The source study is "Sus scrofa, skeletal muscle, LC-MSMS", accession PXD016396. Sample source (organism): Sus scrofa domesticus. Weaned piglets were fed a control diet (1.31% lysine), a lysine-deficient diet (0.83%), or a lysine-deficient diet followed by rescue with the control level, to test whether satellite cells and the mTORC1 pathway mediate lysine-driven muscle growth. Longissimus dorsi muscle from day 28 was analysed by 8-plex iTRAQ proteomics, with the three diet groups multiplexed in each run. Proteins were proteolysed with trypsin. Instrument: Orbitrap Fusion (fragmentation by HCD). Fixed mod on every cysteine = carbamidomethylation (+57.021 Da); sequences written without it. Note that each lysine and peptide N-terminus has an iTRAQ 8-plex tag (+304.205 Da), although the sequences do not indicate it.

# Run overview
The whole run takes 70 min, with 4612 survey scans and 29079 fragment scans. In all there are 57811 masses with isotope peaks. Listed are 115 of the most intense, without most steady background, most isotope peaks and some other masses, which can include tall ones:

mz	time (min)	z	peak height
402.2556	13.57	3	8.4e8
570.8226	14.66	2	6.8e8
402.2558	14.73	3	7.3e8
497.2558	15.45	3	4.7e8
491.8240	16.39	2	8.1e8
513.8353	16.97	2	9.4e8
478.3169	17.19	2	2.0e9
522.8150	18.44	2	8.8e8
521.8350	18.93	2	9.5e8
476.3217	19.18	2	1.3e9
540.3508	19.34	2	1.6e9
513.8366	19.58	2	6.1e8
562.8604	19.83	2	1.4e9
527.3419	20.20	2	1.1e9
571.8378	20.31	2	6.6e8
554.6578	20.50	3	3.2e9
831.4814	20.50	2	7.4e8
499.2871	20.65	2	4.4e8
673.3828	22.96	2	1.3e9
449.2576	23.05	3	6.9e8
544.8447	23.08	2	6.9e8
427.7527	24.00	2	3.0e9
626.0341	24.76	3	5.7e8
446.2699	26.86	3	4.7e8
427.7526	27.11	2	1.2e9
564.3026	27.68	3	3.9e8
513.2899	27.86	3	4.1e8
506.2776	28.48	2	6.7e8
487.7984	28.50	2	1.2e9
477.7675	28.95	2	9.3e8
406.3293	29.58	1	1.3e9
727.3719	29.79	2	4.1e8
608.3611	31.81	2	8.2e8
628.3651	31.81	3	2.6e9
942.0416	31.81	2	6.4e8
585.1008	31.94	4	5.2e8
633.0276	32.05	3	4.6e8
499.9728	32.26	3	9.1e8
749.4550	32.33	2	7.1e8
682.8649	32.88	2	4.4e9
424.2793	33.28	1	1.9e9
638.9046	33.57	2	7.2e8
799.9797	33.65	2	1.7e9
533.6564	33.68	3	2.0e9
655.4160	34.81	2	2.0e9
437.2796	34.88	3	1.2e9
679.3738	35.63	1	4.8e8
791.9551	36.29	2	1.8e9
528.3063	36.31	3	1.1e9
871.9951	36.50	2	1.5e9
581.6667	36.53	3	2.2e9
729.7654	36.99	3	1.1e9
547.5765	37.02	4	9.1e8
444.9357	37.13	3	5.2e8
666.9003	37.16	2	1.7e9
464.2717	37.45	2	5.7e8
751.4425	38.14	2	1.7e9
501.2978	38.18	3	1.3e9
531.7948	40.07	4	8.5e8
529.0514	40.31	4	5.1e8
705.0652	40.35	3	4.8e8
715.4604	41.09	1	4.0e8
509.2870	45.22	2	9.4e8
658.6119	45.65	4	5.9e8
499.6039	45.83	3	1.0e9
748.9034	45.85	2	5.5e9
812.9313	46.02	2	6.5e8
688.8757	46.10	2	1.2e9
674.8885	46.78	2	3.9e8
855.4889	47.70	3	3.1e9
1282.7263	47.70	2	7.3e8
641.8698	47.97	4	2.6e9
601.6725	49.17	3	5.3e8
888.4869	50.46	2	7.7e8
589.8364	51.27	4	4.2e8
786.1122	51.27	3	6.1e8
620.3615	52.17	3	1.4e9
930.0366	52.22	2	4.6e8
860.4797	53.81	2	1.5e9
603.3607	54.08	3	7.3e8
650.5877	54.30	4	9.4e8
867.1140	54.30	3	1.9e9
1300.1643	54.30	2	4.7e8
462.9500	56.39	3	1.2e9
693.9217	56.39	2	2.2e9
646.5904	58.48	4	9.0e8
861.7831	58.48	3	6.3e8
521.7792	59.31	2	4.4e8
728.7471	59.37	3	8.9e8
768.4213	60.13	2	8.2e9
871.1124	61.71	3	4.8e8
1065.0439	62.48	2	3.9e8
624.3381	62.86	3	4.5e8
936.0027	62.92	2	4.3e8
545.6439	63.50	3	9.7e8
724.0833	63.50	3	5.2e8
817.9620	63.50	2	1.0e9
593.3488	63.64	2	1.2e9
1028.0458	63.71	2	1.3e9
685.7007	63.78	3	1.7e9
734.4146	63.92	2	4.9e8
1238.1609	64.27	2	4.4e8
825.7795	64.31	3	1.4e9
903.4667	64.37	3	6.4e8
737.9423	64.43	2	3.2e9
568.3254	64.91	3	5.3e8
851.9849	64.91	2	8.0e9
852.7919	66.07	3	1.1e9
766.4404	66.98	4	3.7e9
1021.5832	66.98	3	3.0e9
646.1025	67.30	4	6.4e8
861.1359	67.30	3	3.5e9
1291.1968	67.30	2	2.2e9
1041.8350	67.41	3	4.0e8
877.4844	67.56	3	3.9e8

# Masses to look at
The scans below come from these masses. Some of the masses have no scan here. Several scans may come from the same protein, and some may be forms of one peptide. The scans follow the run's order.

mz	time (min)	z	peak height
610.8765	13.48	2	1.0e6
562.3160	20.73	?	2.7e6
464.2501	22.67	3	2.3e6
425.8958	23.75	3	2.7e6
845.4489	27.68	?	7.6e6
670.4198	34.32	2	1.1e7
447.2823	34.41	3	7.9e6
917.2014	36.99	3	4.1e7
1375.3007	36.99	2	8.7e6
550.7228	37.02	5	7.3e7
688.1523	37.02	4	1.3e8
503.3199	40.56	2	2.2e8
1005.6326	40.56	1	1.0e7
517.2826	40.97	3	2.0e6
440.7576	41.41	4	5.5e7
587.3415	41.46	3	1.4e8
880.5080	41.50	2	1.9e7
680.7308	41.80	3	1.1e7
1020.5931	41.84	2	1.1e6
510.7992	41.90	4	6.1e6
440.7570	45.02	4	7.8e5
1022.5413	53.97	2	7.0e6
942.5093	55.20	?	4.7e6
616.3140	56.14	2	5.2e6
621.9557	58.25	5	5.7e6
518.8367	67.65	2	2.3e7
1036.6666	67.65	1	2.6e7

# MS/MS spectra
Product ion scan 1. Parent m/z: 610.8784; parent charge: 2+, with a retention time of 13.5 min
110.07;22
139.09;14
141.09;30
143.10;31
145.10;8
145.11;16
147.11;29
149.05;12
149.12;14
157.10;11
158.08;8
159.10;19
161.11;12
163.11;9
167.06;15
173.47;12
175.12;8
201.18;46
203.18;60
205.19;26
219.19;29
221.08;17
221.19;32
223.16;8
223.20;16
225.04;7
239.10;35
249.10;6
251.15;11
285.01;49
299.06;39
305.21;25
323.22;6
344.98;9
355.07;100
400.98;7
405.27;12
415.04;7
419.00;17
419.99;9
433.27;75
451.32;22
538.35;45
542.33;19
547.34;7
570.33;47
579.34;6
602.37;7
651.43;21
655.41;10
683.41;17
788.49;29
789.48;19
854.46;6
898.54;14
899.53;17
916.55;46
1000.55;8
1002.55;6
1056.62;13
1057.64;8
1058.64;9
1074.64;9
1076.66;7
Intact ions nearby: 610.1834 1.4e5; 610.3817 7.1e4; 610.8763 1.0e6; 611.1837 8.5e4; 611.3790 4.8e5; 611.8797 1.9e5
Call: unknown

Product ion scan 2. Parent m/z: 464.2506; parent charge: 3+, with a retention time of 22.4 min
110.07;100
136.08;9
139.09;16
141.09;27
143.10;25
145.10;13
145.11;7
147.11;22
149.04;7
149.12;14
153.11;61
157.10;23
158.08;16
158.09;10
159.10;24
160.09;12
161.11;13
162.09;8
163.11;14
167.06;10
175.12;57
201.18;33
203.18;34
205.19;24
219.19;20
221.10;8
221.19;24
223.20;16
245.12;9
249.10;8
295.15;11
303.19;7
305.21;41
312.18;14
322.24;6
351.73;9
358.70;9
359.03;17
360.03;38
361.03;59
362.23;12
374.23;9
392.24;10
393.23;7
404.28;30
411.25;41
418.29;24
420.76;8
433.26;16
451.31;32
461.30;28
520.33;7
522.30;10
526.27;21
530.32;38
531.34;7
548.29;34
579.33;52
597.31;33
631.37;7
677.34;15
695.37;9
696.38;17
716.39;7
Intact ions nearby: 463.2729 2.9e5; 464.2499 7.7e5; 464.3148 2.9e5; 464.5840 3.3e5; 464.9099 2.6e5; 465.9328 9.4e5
Call: VGSM[Oxidation]VADVHR
Confidence in the match: very high
Assignments:
ion	m/z
Imm-H	110.07
y1-NH3	158.09
y1	175.12
y2-NH3	295.15
y2	312.18
y3	411.25
a3	520.33
y4	526.27
b3-H2O	530.32
y5	597.31
b4-CH4SO	631.37
b4	695.37
y6	696.38

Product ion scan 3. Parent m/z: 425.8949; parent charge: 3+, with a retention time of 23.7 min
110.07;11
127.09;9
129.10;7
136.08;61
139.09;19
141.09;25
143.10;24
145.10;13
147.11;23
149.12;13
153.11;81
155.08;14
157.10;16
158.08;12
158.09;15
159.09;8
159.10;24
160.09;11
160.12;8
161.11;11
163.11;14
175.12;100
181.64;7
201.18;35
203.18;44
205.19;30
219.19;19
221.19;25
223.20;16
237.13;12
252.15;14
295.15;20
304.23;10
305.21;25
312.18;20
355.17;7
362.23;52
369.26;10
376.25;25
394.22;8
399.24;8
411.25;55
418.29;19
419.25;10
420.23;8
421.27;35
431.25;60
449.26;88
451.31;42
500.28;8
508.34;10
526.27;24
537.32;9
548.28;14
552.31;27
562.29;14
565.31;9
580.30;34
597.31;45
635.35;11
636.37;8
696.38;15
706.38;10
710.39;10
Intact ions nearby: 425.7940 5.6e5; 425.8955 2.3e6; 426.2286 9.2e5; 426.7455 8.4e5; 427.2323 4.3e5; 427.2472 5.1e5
Relative to scan 2, the neutral mass is about 115.07 Da lighter. Shared peaks include scan 2's y1, y2, y3, y4, y5 and y6.
Call: GSMVADVHR
Confidence in the match: very high
Assignments:
ion	m/z
Imm-H	110.07
y1-NH3	158.09
y1	175.12
VH internal	237.13
y2-NH3	295.15
y2	312.18
y3-NH3	394.22
y3	411.25
a2	421.27
y4	526.27
y5	597.31
y6	696.38

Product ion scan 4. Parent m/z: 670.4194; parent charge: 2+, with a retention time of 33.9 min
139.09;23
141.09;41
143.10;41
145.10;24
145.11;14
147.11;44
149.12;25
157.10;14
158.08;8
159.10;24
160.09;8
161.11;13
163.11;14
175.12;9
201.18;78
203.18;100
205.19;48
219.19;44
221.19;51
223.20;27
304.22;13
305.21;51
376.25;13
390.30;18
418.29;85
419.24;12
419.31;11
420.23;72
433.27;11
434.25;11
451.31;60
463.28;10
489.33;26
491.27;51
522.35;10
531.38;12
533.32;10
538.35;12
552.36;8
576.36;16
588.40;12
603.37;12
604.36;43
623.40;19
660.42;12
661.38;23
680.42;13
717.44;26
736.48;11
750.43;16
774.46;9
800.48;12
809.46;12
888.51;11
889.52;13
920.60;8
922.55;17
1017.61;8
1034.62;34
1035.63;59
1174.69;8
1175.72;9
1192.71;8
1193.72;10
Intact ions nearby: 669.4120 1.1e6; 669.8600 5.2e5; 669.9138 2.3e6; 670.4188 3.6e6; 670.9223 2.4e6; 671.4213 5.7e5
Call: DAIITAK
Confidence in the match: very high
Assignments:
ion	m/z
tag ion	305.21
b1	420.23
y1	451.31
a2	463.28
b2	491.27
y2	522.35
a3	576.36
b3	604.36
y3	623.40
b4	717.44
y4	736.48
b5-H2O	800.48
b6	889.52
y6	920.60

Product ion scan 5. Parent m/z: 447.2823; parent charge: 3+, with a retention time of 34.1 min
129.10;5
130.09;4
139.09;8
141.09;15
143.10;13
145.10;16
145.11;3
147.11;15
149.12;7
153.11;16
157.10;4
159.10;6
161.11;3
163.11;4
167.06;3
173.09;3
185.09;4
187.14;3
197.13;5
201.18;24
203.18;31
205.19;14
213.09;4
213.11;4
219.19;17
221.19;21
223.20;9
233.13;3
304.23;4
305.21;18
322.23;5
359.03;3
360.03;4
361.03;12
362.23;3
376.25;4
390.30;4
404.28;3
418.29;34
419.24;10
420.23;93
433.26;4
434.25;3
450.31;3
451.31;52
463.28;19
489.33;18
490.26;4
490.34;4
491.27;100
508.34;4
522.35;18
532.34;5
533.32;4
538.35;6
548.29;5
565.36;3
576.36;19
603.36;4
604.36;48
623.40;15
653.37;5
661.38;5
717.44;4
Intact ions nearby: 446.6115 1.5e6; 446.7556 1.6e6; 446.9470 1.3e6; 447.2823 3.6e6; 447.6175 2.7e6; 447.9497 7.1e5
The same neutral mass as scan 4, in a different charge state and at about the same time. The peaks in common include scan 4's b1, b2, b3, b4, y1, y2 and y3.
Call: DAIITAK
Confidence in the match: very high
Assignments:
ion	m/z
tag ion	305.21
b1	420.23
y1	451.31
a2	463.28
b2	491.27
y2	522.35
a3	576.36
b3	604.36
y3	623.40
b4	717.44

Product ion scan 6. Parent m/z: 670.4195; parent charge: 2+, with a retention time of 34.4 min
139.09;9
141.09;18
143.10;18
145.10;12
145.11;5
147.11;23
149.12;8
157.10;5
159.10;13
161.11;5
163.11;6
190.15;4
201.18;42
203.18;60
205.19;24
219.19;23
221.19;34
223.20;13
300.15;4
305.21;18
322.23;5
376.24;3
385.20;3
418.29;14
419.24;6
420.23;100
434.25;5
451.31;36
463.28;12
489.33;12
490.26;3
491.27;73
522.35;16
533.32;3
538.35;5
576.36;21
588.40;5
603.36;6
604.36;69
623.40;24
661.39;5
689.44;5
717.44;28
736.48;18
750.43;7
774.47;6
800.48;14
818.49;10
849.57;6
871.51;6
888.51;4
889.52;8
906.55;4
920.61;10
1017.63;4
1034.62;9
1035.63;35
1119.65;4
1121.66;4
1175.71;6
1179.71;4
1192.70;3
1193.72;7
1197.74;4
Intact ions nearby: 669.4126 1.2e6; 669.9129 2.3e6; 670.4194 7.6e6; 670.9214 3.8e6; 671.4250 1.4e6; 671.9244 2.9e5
Same precursor as scan 4 and at about the same time. Shared peaks include scan 4's b3, b4, b6, y1, y2, y3, y4 and y6.
Call: DAIITAK
Confidence in the match: very high
Assignments:
ion	m/z
b1	420.23
y1	451.31
a2	463.28
b2	491.27
y2	522.35
a3	576.36
b3	604.36
y3	623.40
a4	689.44
b4	717.44
y4	736.48
b5-H2O	800.48
b5	818.49
y5	849.57
b6-H2O	871.51
b6	889.52
y6	920.61

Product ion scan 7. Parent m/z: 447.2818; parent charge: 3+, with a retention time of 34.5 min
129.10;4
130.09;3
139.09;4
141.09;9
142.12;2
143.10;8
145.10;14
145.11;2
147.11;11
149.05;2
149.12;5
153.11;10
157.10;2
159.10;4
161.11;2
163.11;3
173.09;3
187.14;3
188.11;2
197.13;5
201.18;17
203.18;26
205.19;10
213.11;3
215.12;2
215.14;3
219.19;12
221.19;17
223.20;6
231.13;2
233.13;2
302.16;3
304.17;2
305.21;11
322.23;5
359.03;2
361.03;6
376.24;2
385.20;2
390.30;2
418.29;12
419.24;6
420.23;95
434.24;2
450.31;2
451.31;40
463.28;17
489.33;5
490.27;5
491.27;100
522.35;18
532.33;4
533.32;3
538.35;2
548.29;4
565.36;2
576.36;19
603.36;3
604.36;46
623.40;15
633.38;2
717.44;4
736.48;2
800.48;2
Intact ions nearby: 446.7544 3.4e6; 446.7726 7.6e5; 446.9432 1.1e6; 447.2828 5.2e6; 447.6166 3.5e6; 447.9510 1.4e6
The same neutral mass as scan 4, in a different charge state. Recurring here: scan 4's b1, b2, b3, b4, y1, y2, y3 and y4.
Call: DAIITAK
Confidence in the match: very high
Assignments:
ion	m/z
TA internal	173.09
tag ion	305.21
b1	420.23
y1	451.31
a2	463.28
b2	491.27
y2	522.35
a3	576.36
b3	604.36
y3	623.40
b4	717.44
y4	736.48
b5-H2O	800.48

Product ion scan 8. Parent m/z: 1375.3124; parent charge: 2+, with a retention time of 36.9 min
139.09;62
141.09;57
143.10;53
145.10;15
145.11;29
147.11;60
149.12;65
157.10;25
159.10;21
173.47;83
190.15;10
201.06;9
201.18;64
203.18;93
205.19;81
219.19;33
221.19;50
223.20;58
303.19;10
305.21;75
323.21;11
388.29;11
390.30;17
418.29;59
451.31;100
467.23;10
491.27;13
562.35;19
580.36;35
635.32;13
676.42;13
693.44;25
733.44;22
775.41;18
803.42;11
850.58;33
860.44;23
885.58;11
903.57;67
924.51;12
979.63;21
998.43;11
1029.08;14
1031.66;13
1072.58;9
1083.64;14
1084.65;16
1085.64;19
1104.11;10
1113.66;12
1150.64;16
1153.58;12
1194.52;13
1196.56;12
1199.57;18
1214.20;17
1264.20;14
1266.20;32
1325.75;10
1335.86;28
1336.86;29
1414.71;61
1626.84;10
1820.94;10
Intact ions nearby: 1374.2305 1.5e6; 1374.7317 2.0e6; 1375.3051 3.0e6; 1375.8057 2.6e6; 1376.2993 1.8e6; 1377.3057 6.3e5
Call: LKECCDKPLLEK
Confidence in the match: high
Assignments:
ion	m/z
a1	390.30
b1	418.29
y1	451.31
y2-H2O	562.35
y3-NH3	676.42
y3	693.44
b2	850.58
y5	903.57
b3	979.63
b9++	1029.08
y6	1335.86
y6 iso1	1336.86
b6	1414.71

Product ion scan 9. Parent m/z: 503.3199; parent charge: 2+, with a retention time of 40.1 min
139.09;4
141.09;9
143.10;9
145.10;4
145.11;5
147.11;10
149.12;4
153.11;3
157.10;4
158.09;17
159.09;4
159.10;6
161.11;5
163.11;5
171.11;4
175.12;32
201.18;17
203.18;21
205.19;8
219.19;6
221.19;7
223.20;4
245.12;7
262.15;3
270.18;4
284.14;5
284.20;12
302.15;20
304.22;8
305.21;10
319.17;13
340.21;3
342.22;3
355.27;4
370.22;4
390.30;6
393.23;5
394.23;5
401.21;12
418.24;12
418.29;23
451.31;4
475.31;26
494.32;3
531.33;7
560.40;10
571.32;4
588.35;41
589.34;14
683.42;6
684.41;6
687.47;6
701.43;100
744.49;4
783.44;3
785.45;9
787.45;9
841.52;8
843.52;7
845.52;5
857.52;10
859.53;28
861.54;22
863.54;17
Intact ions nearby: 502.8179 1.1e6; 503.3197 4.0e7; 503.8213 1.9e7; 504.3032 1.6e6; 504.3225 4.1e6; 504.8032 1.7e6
Call: LGLVGSR
Confidence in the match: very high
Assignments:
ion	m/z
y1-NH3	158.09
y1	175.12
y2-NH3	245.12
y2	262.15
GLV internal	270.18
y3-NH3	302.15
y3	319.17
a1	390.30
y4-NH3	401.21
y4	418.24
b1	418.29
b2	475.31
p-H2O++	494.32
y5	531.33
a3	560.40
y6-NH3	571.32
y6	588.35
b4	687.47
b5	744.49

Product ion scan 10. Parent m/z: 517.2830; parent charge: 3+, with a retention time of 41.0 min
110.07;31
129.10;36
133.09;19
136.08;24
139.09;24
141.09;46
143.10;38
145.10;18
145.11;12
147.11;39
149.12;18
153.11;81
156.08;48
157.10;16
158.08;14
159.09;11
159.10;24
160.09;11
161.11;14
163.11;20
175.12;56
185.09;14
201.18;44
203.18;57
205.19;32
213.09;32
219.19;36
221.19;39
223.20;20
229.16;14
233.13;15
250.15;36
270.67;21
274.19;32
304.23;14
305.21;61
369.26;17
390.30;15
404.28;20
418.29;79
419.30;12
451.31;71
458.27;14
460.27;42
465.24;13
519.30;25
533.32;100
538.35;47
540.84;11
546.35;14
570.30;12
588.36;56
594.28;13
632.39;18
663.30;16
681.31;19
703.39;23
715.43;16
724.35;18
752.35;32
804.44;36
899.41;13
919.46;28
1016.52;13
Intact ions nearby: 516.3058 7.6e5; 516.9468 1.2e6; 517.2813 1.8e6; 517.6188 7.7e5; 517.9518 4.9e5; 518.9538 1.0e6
Call: CESAFLSK
Confidence in the match: high
Assignments:
ion	m/z
tag ion	305.21
y1	451.31
b1	465.24
y2	538.35
b2	594.28
b3-H2O	663.30
b3	681.31
a4	724.35
b4	752.35
b5	899.41

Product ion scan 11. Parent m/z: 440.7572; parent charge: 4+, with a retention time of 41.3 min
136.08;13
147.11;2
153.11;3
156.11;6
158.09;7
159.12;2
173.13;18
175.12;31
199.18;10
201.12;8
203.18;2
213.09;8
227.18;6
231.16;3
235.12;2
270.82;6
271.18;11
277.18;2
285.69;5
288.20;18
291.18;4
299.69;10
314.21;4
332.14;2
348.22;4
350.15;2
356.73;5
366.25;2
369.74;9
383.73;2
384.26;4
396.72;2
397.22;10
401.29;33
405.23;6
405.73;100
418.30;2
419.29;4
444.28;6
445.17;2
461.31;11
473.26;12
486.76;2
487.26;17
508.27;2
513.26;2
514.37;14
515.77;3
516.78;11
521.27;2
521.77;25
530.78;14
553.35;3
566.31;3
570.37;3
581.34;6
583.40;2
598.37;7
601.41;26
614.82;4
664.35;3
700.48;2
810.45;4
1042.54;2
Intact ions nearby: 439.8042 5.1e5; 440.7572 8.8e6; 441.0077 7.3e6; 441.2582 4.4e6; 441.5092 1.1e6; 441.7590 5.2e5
Call: RHPDYSVSLLLR
Confidence in the match: very high
Assignments:
ion	m/z
Imm-Y	136.08
y1-NH3	158.09
SL-CO internal	173.13
y1	175.12
LL-CO internal	199.18
SL internal	201.12
PD internal	213.09
LL internal	227.18
b1++	231.16
HP internal	235.12
b4+++	270.82
y2-NH3	271.18
y2	288.20
b2-NH3++	291.18
b2++	299.69
SLL internal	314.21
b3++	348.22
HPD internal	350.15
y3-NH3	384.26
b4-H2O++	396.72
b4-NH3++	397.22
y3	401.29
b4++	405.73
b1	461.31
b5++	487.26
y4	514.37
b6-H2O++	521.77
b6++	530.78
a2	570.37
b2-NH3	581.34
y5-H2O	583.40
b2	598.37
y5	601.41
b8-H2O++	614.82
y6	700.48
b4	810.45
b6-H2O	1042.54

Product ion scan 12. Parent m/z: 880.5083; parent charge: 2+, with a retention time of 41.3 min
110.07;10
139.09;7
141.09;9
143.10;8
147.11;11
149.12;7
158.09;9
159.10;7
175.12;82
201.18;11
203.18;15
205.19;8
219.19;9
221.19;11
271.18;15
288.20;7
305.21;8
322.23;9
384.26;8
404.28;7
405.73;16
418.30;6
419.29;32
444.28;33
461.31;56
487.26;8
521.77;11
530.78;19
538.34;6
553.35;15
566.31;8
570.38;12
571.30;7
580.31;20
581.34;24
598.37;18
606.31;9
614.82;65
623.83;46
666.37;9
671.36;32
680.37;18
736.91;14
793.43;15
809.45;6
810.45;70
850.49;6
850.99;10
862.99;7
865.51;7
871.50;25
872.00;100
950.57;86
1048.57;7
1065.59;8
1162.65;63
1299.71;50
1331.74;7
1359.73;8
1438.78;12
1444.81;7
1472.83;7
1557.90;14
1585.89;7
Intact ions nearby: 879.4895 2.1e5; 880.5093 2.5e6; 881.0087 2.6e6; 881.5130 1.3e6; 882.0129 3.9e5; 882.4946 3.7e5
The same neutral mass as scan 11, at another charge and at about the same time. Recurring here: scan 11's b1, b2, b4, b6++, y1 and y2.
Call: RHPDYSVSLLLR
Confidence in the match: very high
Assignments:
ion	m/z
Imm-H	110.07
y1-NH3	158.09
y1	175.12
y2-NH3	271.18
y2	288.20
y3-NH3	384.26
b1	461.31
b6-H2O++	521.77
b6++	530.78
a2	570.38
b7-H2O++	571.30
b7++	580.31
b2-NH3	581.34
b2	598.37
b8-H2O++	614.82
b8++	623.83
b9-H2O++	671.36
b9++	680.37
b10++	736.91
b4-NH3	793.43
b4	810.45
p-H2O++	871.50
p-NH3++	872.00
y8	950.57
y9-NH3	1048.57
y9	1065.59
y10	1162.65
y11	1299.71
a9	1331.74
b9	1359.73
a10	1444.81
b10	1472.83
a11	1557.90
b11	1585.89

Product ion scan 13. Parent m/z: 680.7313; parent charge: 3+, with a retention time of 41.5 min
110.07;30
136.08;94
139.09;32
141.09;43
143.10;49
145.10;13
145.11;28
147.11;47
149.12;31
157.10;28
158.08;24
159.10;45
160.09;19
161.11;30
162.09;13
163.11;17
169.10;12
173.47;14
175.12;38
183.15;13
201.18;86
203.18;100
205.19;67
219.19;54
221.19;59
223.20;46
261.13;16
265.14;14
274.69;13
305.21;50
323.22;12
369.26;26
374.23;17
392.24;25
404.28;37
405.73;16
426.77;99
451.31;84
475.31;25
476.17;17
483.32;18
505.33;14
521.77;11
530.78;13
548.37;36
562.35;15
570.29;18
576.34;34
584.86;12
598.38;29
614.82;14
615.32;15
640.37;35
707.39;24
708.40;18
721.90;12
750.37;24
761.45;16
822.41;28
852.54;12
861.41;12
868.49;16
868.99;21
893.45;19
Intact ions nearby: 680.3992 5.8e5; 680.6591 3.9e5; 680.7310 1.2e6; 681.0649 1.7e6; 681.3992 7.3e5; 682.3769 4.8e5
Call: KDLGEQYFK
Confidence in the match: very high
Assignments:
ion	m/z
Imm-Y	136.08
b1++	369.26
b2++	426.77
y1	451.31
b3++	483.32
b5++	576.34
y2	598.38
b6++	640.37
b7++	721.90
y3	761.45
b2	852.54

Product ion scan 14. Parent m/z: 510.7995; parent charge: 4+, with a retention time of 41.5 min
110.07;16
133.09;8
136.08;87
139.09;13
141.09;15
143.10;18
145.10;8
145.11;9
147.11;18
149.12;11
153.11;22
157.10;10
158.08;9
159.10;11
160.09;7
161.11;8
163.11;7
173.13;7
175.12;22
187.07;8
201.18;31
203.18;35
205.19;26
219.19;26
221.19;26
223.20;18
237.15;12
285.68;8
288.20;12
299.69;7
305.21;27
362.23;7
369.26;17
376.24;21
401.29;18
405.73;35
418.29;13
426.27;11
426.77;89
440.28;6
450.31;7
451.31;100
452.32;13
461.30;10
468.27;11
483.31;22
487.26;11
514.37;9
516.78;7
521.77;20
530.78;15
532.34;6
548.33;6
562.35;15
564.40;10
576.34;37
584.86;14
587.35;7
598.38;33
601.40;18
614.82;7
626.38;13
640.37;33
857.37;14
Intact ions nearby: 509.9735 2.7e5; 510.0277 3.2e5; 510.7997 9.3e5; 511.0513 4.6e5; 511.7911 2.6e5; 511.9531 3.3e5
Same neutral mass as scan 13, in a different charge state and at about the same time. The peaks in common include that scan's b1++, b2++, b3++, b5++, b6++, y1 and y2.
Call: KDLGEQYFK
Confidence in the match: very high
Assignments:
ion	m/z
Imm-Y	136.08
y2++	299.69
tag ion	305.21
b1++	369.26
b2++	426.77
y1	451.31
b3++	483.31
b5++	576.34
y2	598.38
b6++	640.37

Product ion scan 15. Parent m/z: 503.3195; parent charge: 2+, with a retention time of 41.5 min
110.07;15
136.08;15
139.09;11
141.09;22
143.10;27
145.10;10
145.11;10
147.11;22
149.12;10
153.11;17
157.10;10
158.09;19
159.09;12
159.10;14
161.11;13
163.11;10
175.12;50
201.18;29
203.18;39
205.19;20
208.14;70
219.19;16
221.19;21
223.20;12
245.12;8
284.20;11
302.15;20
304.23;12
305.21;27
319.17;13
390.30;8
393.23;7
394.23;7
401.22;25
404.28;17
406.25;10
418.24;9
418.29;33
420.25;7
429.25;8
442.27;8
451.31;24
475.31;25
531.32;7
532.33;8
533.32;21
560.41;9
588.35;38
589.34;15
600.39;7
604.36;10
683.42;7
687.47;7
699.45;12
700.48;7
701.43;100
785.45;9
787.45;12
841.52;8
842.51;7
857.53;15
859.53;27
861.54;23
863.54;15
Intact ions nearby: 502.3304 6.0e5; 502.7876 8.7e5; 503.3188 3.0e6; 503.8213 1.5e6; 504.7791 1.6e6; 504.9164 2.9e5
The same precursor as scan 9. The peaks in common include scan 9's b1, b2, b4, y1, y3, y4, y5 and y6.
Call: LGLVGSR
Confidence in the match: high
Assignments:
ion	m/z
y1-NH3	158.09
y1	175.12
y2-NH3	245.12
y3-NH3	302.15
y3	319.17
a1	390.30
y4-NH3	401.22
y4	418.24
b1	418.29
b2	475.31
y5	531.32
a3	560.41
y6	588.35
b4	687.47

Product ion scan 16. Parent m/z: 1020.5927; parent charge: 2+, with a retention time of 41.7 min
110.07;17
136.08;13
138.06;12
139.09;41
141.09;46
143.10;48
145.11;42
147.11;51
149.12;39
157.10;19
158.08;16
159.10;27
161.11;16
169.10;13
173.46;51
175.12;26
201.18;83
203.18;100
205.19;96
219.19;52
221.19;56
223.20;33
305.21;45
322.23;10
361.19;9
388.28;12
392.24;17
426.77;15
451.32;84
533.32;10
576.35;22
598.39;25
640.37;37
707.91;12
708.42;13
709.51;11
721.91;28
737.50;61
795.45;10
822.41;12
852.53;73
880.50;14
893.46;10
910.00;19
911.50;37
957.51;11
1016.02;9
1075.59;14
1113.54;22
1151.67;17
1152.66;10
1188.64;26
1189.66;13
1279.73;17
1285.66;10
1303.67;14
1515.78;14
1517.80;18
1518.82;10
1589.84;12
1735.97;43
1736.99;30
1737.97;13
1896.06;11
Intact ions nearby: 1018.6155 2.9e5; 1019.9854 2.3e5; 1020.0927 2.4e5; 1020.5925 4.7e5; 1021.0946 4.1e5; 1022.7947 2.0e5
Same neutral mass as scan 13, at another charge and at about the same time. The peaks in common include scan 13's b2, b5++, b6++, b7++, y1 and y2.
Call: KDLGEQYFK
Confidence in the match: very high
Assignments:
ion	m/z
Imm-Y	136.08
y1	451.32
b5++	576.35
y2	598.39
b6++	640.37
a1	709.51
b7++	721.91
b1	737.50
b8++	795.45
b2	852.53
y6	1075.59
b5	1151.67
y7	1188.64
b6	1279.73
y8-H2O	1285.66
y8	1303.67
b8	1589.84

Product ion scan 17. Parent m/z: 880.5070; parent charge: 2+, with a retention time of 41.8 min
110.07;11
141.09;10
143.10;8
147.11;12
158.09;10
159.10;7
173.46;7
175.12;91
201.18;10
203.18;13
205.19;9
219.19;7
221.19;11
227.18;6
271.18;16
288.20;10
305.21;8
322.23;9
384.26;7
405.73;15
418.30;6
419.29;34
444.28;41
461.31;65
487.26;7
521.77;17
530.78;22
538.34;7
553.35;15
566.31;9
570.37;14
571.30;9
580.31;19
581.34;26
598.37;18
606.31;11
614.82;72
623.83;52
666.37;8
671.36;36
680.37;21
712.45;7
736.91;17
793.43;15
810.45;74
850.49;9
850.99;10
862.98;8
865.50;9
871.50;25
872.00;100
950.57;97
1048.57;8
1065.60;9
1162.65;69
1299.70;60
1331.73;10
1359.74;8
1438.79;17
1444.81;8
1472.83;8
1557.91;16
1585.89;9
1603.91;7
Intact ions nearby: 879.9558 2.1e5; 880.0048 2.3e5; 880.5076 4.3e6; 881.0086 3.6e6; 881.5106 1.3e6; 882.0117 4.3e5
Same neutral mass as scan 11, in a different charge state. The peaks in common include scan 11's b1, b2, b4, b6++, y1 and y2.
Call: RHPDYSVSLLLR
Confidence in the match: very high
Assignments:
ion	m/z
Imm-H	110.07
y1-NH3	158.09
y1	175.12
LL internal	227.18
y2-NH3	271.18
y2	288.20
y3-NH3	384.26
b1	461.31
b6-H2O++	521.77
b6++	530.78
a2	570.37
b7-H2O++	571.30
b7++	580.31
b2-NH3	581.34
b2	598.37
b8-H2O++	614.82
b8++	623.83
b9-H2O++	671.36
b9++	680.37
b10++	736.91
b4-NH3	793.43
b4	810.45
p-H2O++	871.50
p-NH3++	872.00
y8	950.57
y9-NH3	1048.57
y9	1065.60
y10	1162.65
y11	1299.70
a9	1331.73
b9	1359.74
a10	1444.81
b10	1472.83
a11	1557.91
b11	1585.89

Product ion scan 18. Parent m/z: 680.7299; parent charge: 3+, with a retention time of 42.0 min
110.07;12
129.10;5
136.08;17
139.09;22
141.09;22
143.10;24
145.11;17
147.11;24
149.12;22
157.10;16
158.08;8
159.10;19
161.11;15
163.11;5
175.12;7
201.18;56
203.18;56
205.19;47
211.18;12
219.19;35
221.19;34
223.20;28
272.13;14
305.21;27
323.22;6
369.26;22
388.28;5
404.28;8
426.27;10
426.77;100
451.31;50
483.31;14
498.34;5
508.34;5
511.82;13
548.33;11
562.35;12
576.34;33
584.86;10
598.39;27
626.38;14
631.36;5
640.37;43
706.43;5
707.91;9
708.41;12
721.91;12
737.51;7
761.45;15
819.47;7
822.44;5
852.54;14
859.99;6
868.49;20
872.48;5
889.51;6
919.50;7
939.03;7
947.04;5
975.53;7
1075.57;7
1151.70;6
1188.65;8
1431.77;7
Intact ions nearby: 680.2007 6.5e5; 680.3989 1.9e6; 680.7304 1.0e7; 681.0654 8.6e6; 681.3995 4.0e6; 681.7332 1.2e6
Same neutral mass as scan 14, at another charge. Recurring here: that scan's b1++, b2++, b3++, b5++, b6++, y1 and y2.
Call: KDLGEQYFK
Confidence in the match: very high
Assignments:
ion	m/z
Imm-Y	136.08
tag ion	305.21
b1++	369.26
b2++	426.77
y1	451.31
b3++	483.31
b4++	511.82
b5++	576.34
y2	598.39
b6-H2O++	631.36
b6++	640.37
b7++	721.91
b1	737.51
y3	761.45
b2	852.54
y4-NH3	872.48
y4	889.51
y6	1075.57
y7	1188.65

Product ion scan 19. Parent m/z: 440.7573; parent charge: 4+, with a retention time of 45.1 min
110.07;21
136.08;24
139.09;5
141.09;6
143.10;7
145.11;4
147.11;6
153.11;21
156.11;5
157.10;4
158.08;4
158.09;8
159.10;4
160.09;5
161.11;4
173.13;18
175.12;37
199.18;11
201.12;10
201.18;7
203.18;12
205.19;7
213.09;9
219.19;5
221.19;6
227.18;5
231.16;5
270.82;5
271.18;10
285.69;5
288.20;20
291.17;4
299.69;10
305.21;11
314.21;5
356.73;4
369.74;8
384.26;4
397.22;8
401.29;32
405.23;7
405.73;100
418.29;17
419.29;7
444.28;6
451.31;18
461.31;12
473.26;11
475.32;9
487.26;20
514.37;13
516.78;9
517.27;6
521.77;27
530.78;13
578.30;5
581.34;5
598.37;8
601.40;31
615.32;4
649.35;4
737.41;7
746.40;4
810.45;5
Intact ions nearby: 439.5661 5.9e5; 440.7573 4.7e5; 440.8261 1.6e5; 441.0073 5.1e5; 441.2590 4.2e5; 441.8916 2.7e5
Same precursor as scan 11, but 4 min later. Recurring here: scan 11's b4+++, b5++, b6++, y1, y2, y3, y4 and y5.
Call: RHPDYSVSLLLR
Confidence in the match: very high
Assignments:
ion	m/z
Imm-H	110.07
Imm-Y	136.08
y1-NH3	158.09
SL-CO internal	173.13
y1	175.12
LL-CO internal	199.18
SL internal	201.12
PD internal	213.09
LL internal	227.18
b1++	231.16
b4+++	270.82
y2-NH3	271.18
y2	288.20
b2-NH3++	291.17
b2++	299.69
SLL internal	314.21
y3-NH3	384.26
b4-NH3++	397.22
y3	401.29
b4++	405.73
b1	461.31
b5++	487.26
y4	514.37
b6-H2O++	521.77
b6++	530.78
b2-NH3	581.34
b2	598.37
y5	601.40
b8-NH3++	615.32
b4	810.45

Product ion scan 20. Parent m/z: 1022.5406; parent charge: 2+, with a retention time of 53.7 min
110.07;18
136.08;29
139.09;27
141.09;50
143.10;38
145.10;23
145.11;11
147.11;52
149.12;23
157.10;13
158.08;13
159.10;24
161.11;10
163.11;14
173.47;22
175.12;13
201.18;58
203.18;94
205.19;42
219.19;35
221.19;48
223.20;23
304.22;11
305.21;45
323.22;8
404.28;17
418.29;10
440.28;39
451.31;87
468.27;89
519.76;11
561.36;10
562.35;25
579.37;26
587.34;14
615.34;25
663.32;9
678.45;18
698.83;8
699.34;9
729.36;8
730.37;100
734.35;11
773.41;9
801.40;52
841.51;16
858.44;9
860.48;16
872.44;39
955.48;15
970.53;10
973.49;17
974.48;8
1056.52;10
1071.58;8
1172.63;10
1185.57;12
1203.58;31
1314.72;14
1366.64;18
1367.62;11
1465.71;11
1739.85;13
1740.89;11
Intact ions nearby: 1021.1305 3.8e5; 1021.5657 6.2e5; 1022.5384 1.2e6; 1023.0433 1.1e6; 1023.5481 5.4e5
Call: YFDAATTEYVQK
Confidence in the match: very high
Assignments:
ion	m/z
Imm-Y	136.08
a1	440.28
y1	451.31
b1	468.27
y2-H2O	561.36
y2-NH3	562.35
y2	579.37
a2	587.34
b2	615.34
y3	678.45
b3	730.37
a4	773.41
b4	801.40
y4	841.51
b5	872.44
b6-H2O	955.48
y5	970.53
b6	973.49
b7-H2O	1056.52
y6	1071.58
y7	1172.63
b8-H2O	1185.57
b8	1203.58
y9	1314.72
b9	1366.64
b10	1465.71

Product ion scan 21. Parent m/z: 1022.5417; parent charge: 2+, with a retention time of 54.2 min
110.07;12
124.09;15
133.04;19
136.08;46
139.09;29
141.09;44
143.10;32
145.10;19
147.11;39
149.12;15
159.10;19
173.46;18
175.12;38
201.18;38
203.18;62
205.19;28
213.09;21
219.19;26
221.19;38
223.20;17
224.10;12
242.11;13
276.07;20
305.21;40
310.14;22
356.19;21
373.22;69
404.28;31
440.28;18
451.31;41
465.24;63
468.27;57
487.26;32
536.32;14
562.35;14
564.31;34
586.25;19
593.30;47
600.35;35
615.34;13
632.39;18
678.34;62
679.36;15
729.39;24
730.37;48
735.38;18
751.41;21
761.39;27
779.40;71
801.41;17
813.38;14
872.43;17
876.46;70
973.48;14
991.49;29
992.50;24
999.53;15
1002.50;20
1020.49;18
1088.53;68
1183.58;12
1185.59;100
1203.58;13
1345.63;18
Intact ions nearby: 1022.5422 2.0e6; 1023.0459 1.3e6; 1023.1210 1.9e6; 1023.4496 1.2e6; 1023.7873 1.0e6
Same precursor as scan 20. Shared peaks include that scan's b1, b2, b3, b4, b5, b6, b8 and y1.
Call: YFDAATTEYVQK
Confidence in the match: very high
Assignments:
ion	m/z
Imm-Y	136.08
a1	440.28
y1	451.31
b1	468.27
y2-NH3	562.35
b2	615.34
b3	730.37
b4	801.41
b5	872.43
b6	973.48
b8	1203.58

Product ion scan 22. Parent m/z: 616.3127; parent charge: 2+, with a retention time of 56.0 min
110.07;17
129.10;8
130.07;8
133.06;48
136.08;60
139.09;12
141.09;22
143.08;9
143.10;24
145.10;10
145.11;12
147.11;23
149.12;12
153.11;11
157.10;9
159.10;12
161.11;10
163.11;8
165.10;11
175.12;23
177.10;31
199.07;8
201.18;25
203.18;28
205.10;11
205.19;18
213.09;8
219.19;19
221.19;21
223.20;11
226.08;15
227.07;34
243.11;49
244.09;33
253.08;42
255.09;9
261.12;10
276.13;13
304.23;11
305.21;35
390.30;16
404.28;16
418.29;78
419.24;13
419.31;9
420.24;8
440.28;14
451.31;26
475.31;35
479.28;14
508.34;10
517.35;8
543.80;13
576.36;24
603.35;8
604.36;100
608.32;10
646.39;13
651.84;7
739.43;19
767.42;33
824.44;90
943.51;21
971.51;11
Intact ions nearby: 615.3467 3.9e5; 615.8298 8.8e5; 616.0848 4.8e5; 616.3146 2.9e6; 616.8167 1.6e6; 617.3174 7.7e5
Call: LGEYGFQN
Confidence in the match: very high
Assignments:
ion	m/z
y1	133.06
Imm-Y	136.08
y2-H2O	243.11
y2-NH3	244.09
y2	261.12
a1	390.30
b1	418.29
b2	475.31
a3	576.36
b3	604.36
a4	739.43
b4	767.42
b5	824.44
a6	943.51
b6	971.51

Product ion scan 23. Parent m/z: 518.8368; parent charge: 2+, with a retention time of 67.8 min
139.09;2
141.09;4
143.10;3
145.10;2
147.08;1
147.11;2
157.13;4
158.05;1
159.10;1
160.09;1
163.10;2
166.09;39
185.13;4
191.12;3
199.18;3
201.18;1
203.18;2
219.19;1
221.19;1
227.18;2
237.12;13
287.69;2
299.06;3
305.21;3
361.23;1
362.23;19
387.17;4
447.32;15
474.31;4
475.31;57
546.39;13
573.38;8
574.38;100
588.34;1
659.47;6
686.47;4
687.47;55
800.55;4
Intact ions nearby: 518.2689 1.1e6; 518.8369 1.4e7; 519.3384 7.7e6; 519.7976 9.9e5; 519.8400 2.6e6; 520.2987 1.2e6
Call: GLVLIAF
Confidence in the match: very high
Assignments:
ion	m/z
IA-CO internal	157.13
y1	166.09
IA internal	185.13
LI-CO internal	199.18
LI internal	227.18
y2	237.12
b1	362.23
a2	447.32
b2	475.31
a3	546.39
b3	574.38
a4	659.47
b4	687.47
b5	800.55

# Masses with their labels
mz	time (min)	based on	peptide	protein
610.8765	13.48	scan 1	unknown	-
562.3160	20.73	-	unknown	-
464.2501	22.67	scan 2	VGSM[Oxidation]VADVHR	FBP2
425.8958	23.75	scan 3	GSMVADVHR	FBP2
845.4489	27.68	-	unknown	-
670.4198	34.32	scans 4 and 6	DAIITAK	FBP2
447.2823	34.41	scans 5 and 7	DAIITAK	FBP2
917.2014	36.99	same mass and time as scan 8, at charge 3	LKECCDKPLLEK	ALB
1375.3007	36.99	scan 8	LKECCDKPLLEK	ALB
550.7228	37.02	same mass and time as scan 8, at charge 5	LKECCDKPLLEK	ALB
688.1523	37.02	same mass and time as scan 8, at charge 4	LKECCDKPLLEK	ALB
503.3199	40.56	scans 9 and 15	LGLVGSR	ALB
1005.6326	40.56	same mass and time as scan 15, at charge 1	LGLVGSR	ALB
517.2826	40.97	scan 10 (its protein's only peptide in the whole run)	CESAFLSK	RPL24 (rests on one peptide)
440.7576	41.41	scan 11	RHPDYSVSLLLR	ALB
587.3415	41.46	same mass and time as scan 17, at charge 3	RHPDYSVSLLLR	ALB
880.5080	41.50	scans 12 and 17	RHPDYSVSLLLR	ALB
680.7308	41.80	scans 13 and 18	KDLGEQYFK	ALB
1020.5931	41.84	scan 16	KDLGEQYFK	ALB
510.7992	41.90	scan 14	KDLGEQYFK	ALB
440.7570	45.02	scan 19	RHPDYSVSLLLR	ALB
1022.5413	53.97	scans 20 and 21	YFDAATTEYVQK	FBP2
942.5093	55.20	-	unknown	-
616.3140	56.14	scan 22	LGEYGFQN	ALB
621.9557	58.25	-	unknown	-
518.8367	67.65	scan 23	GLVLIAF	ALB
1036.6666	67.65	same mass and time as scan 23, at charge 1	GLVLIAF	ALB

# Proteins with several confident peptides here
- Scans 2, 3, 4, 5, 6, 7, 20 and 21: 4 peptides of Fructose-1,6-bisphosphatase isozyme 2 (FBP2, A0A287AY74). These scans cover residues 102-108, 219-230 and 246-255 of its 344 residues.
- Scans 8, 9, 11, 12, 13, 14, 15, 16, 17, 18, 19, 22 and 23: 6 peptides of Albumin (ALB, P08835). These scans cover residues 36-51, 298-309, 360-371, 421-428 and 453-459 of its 607 residues.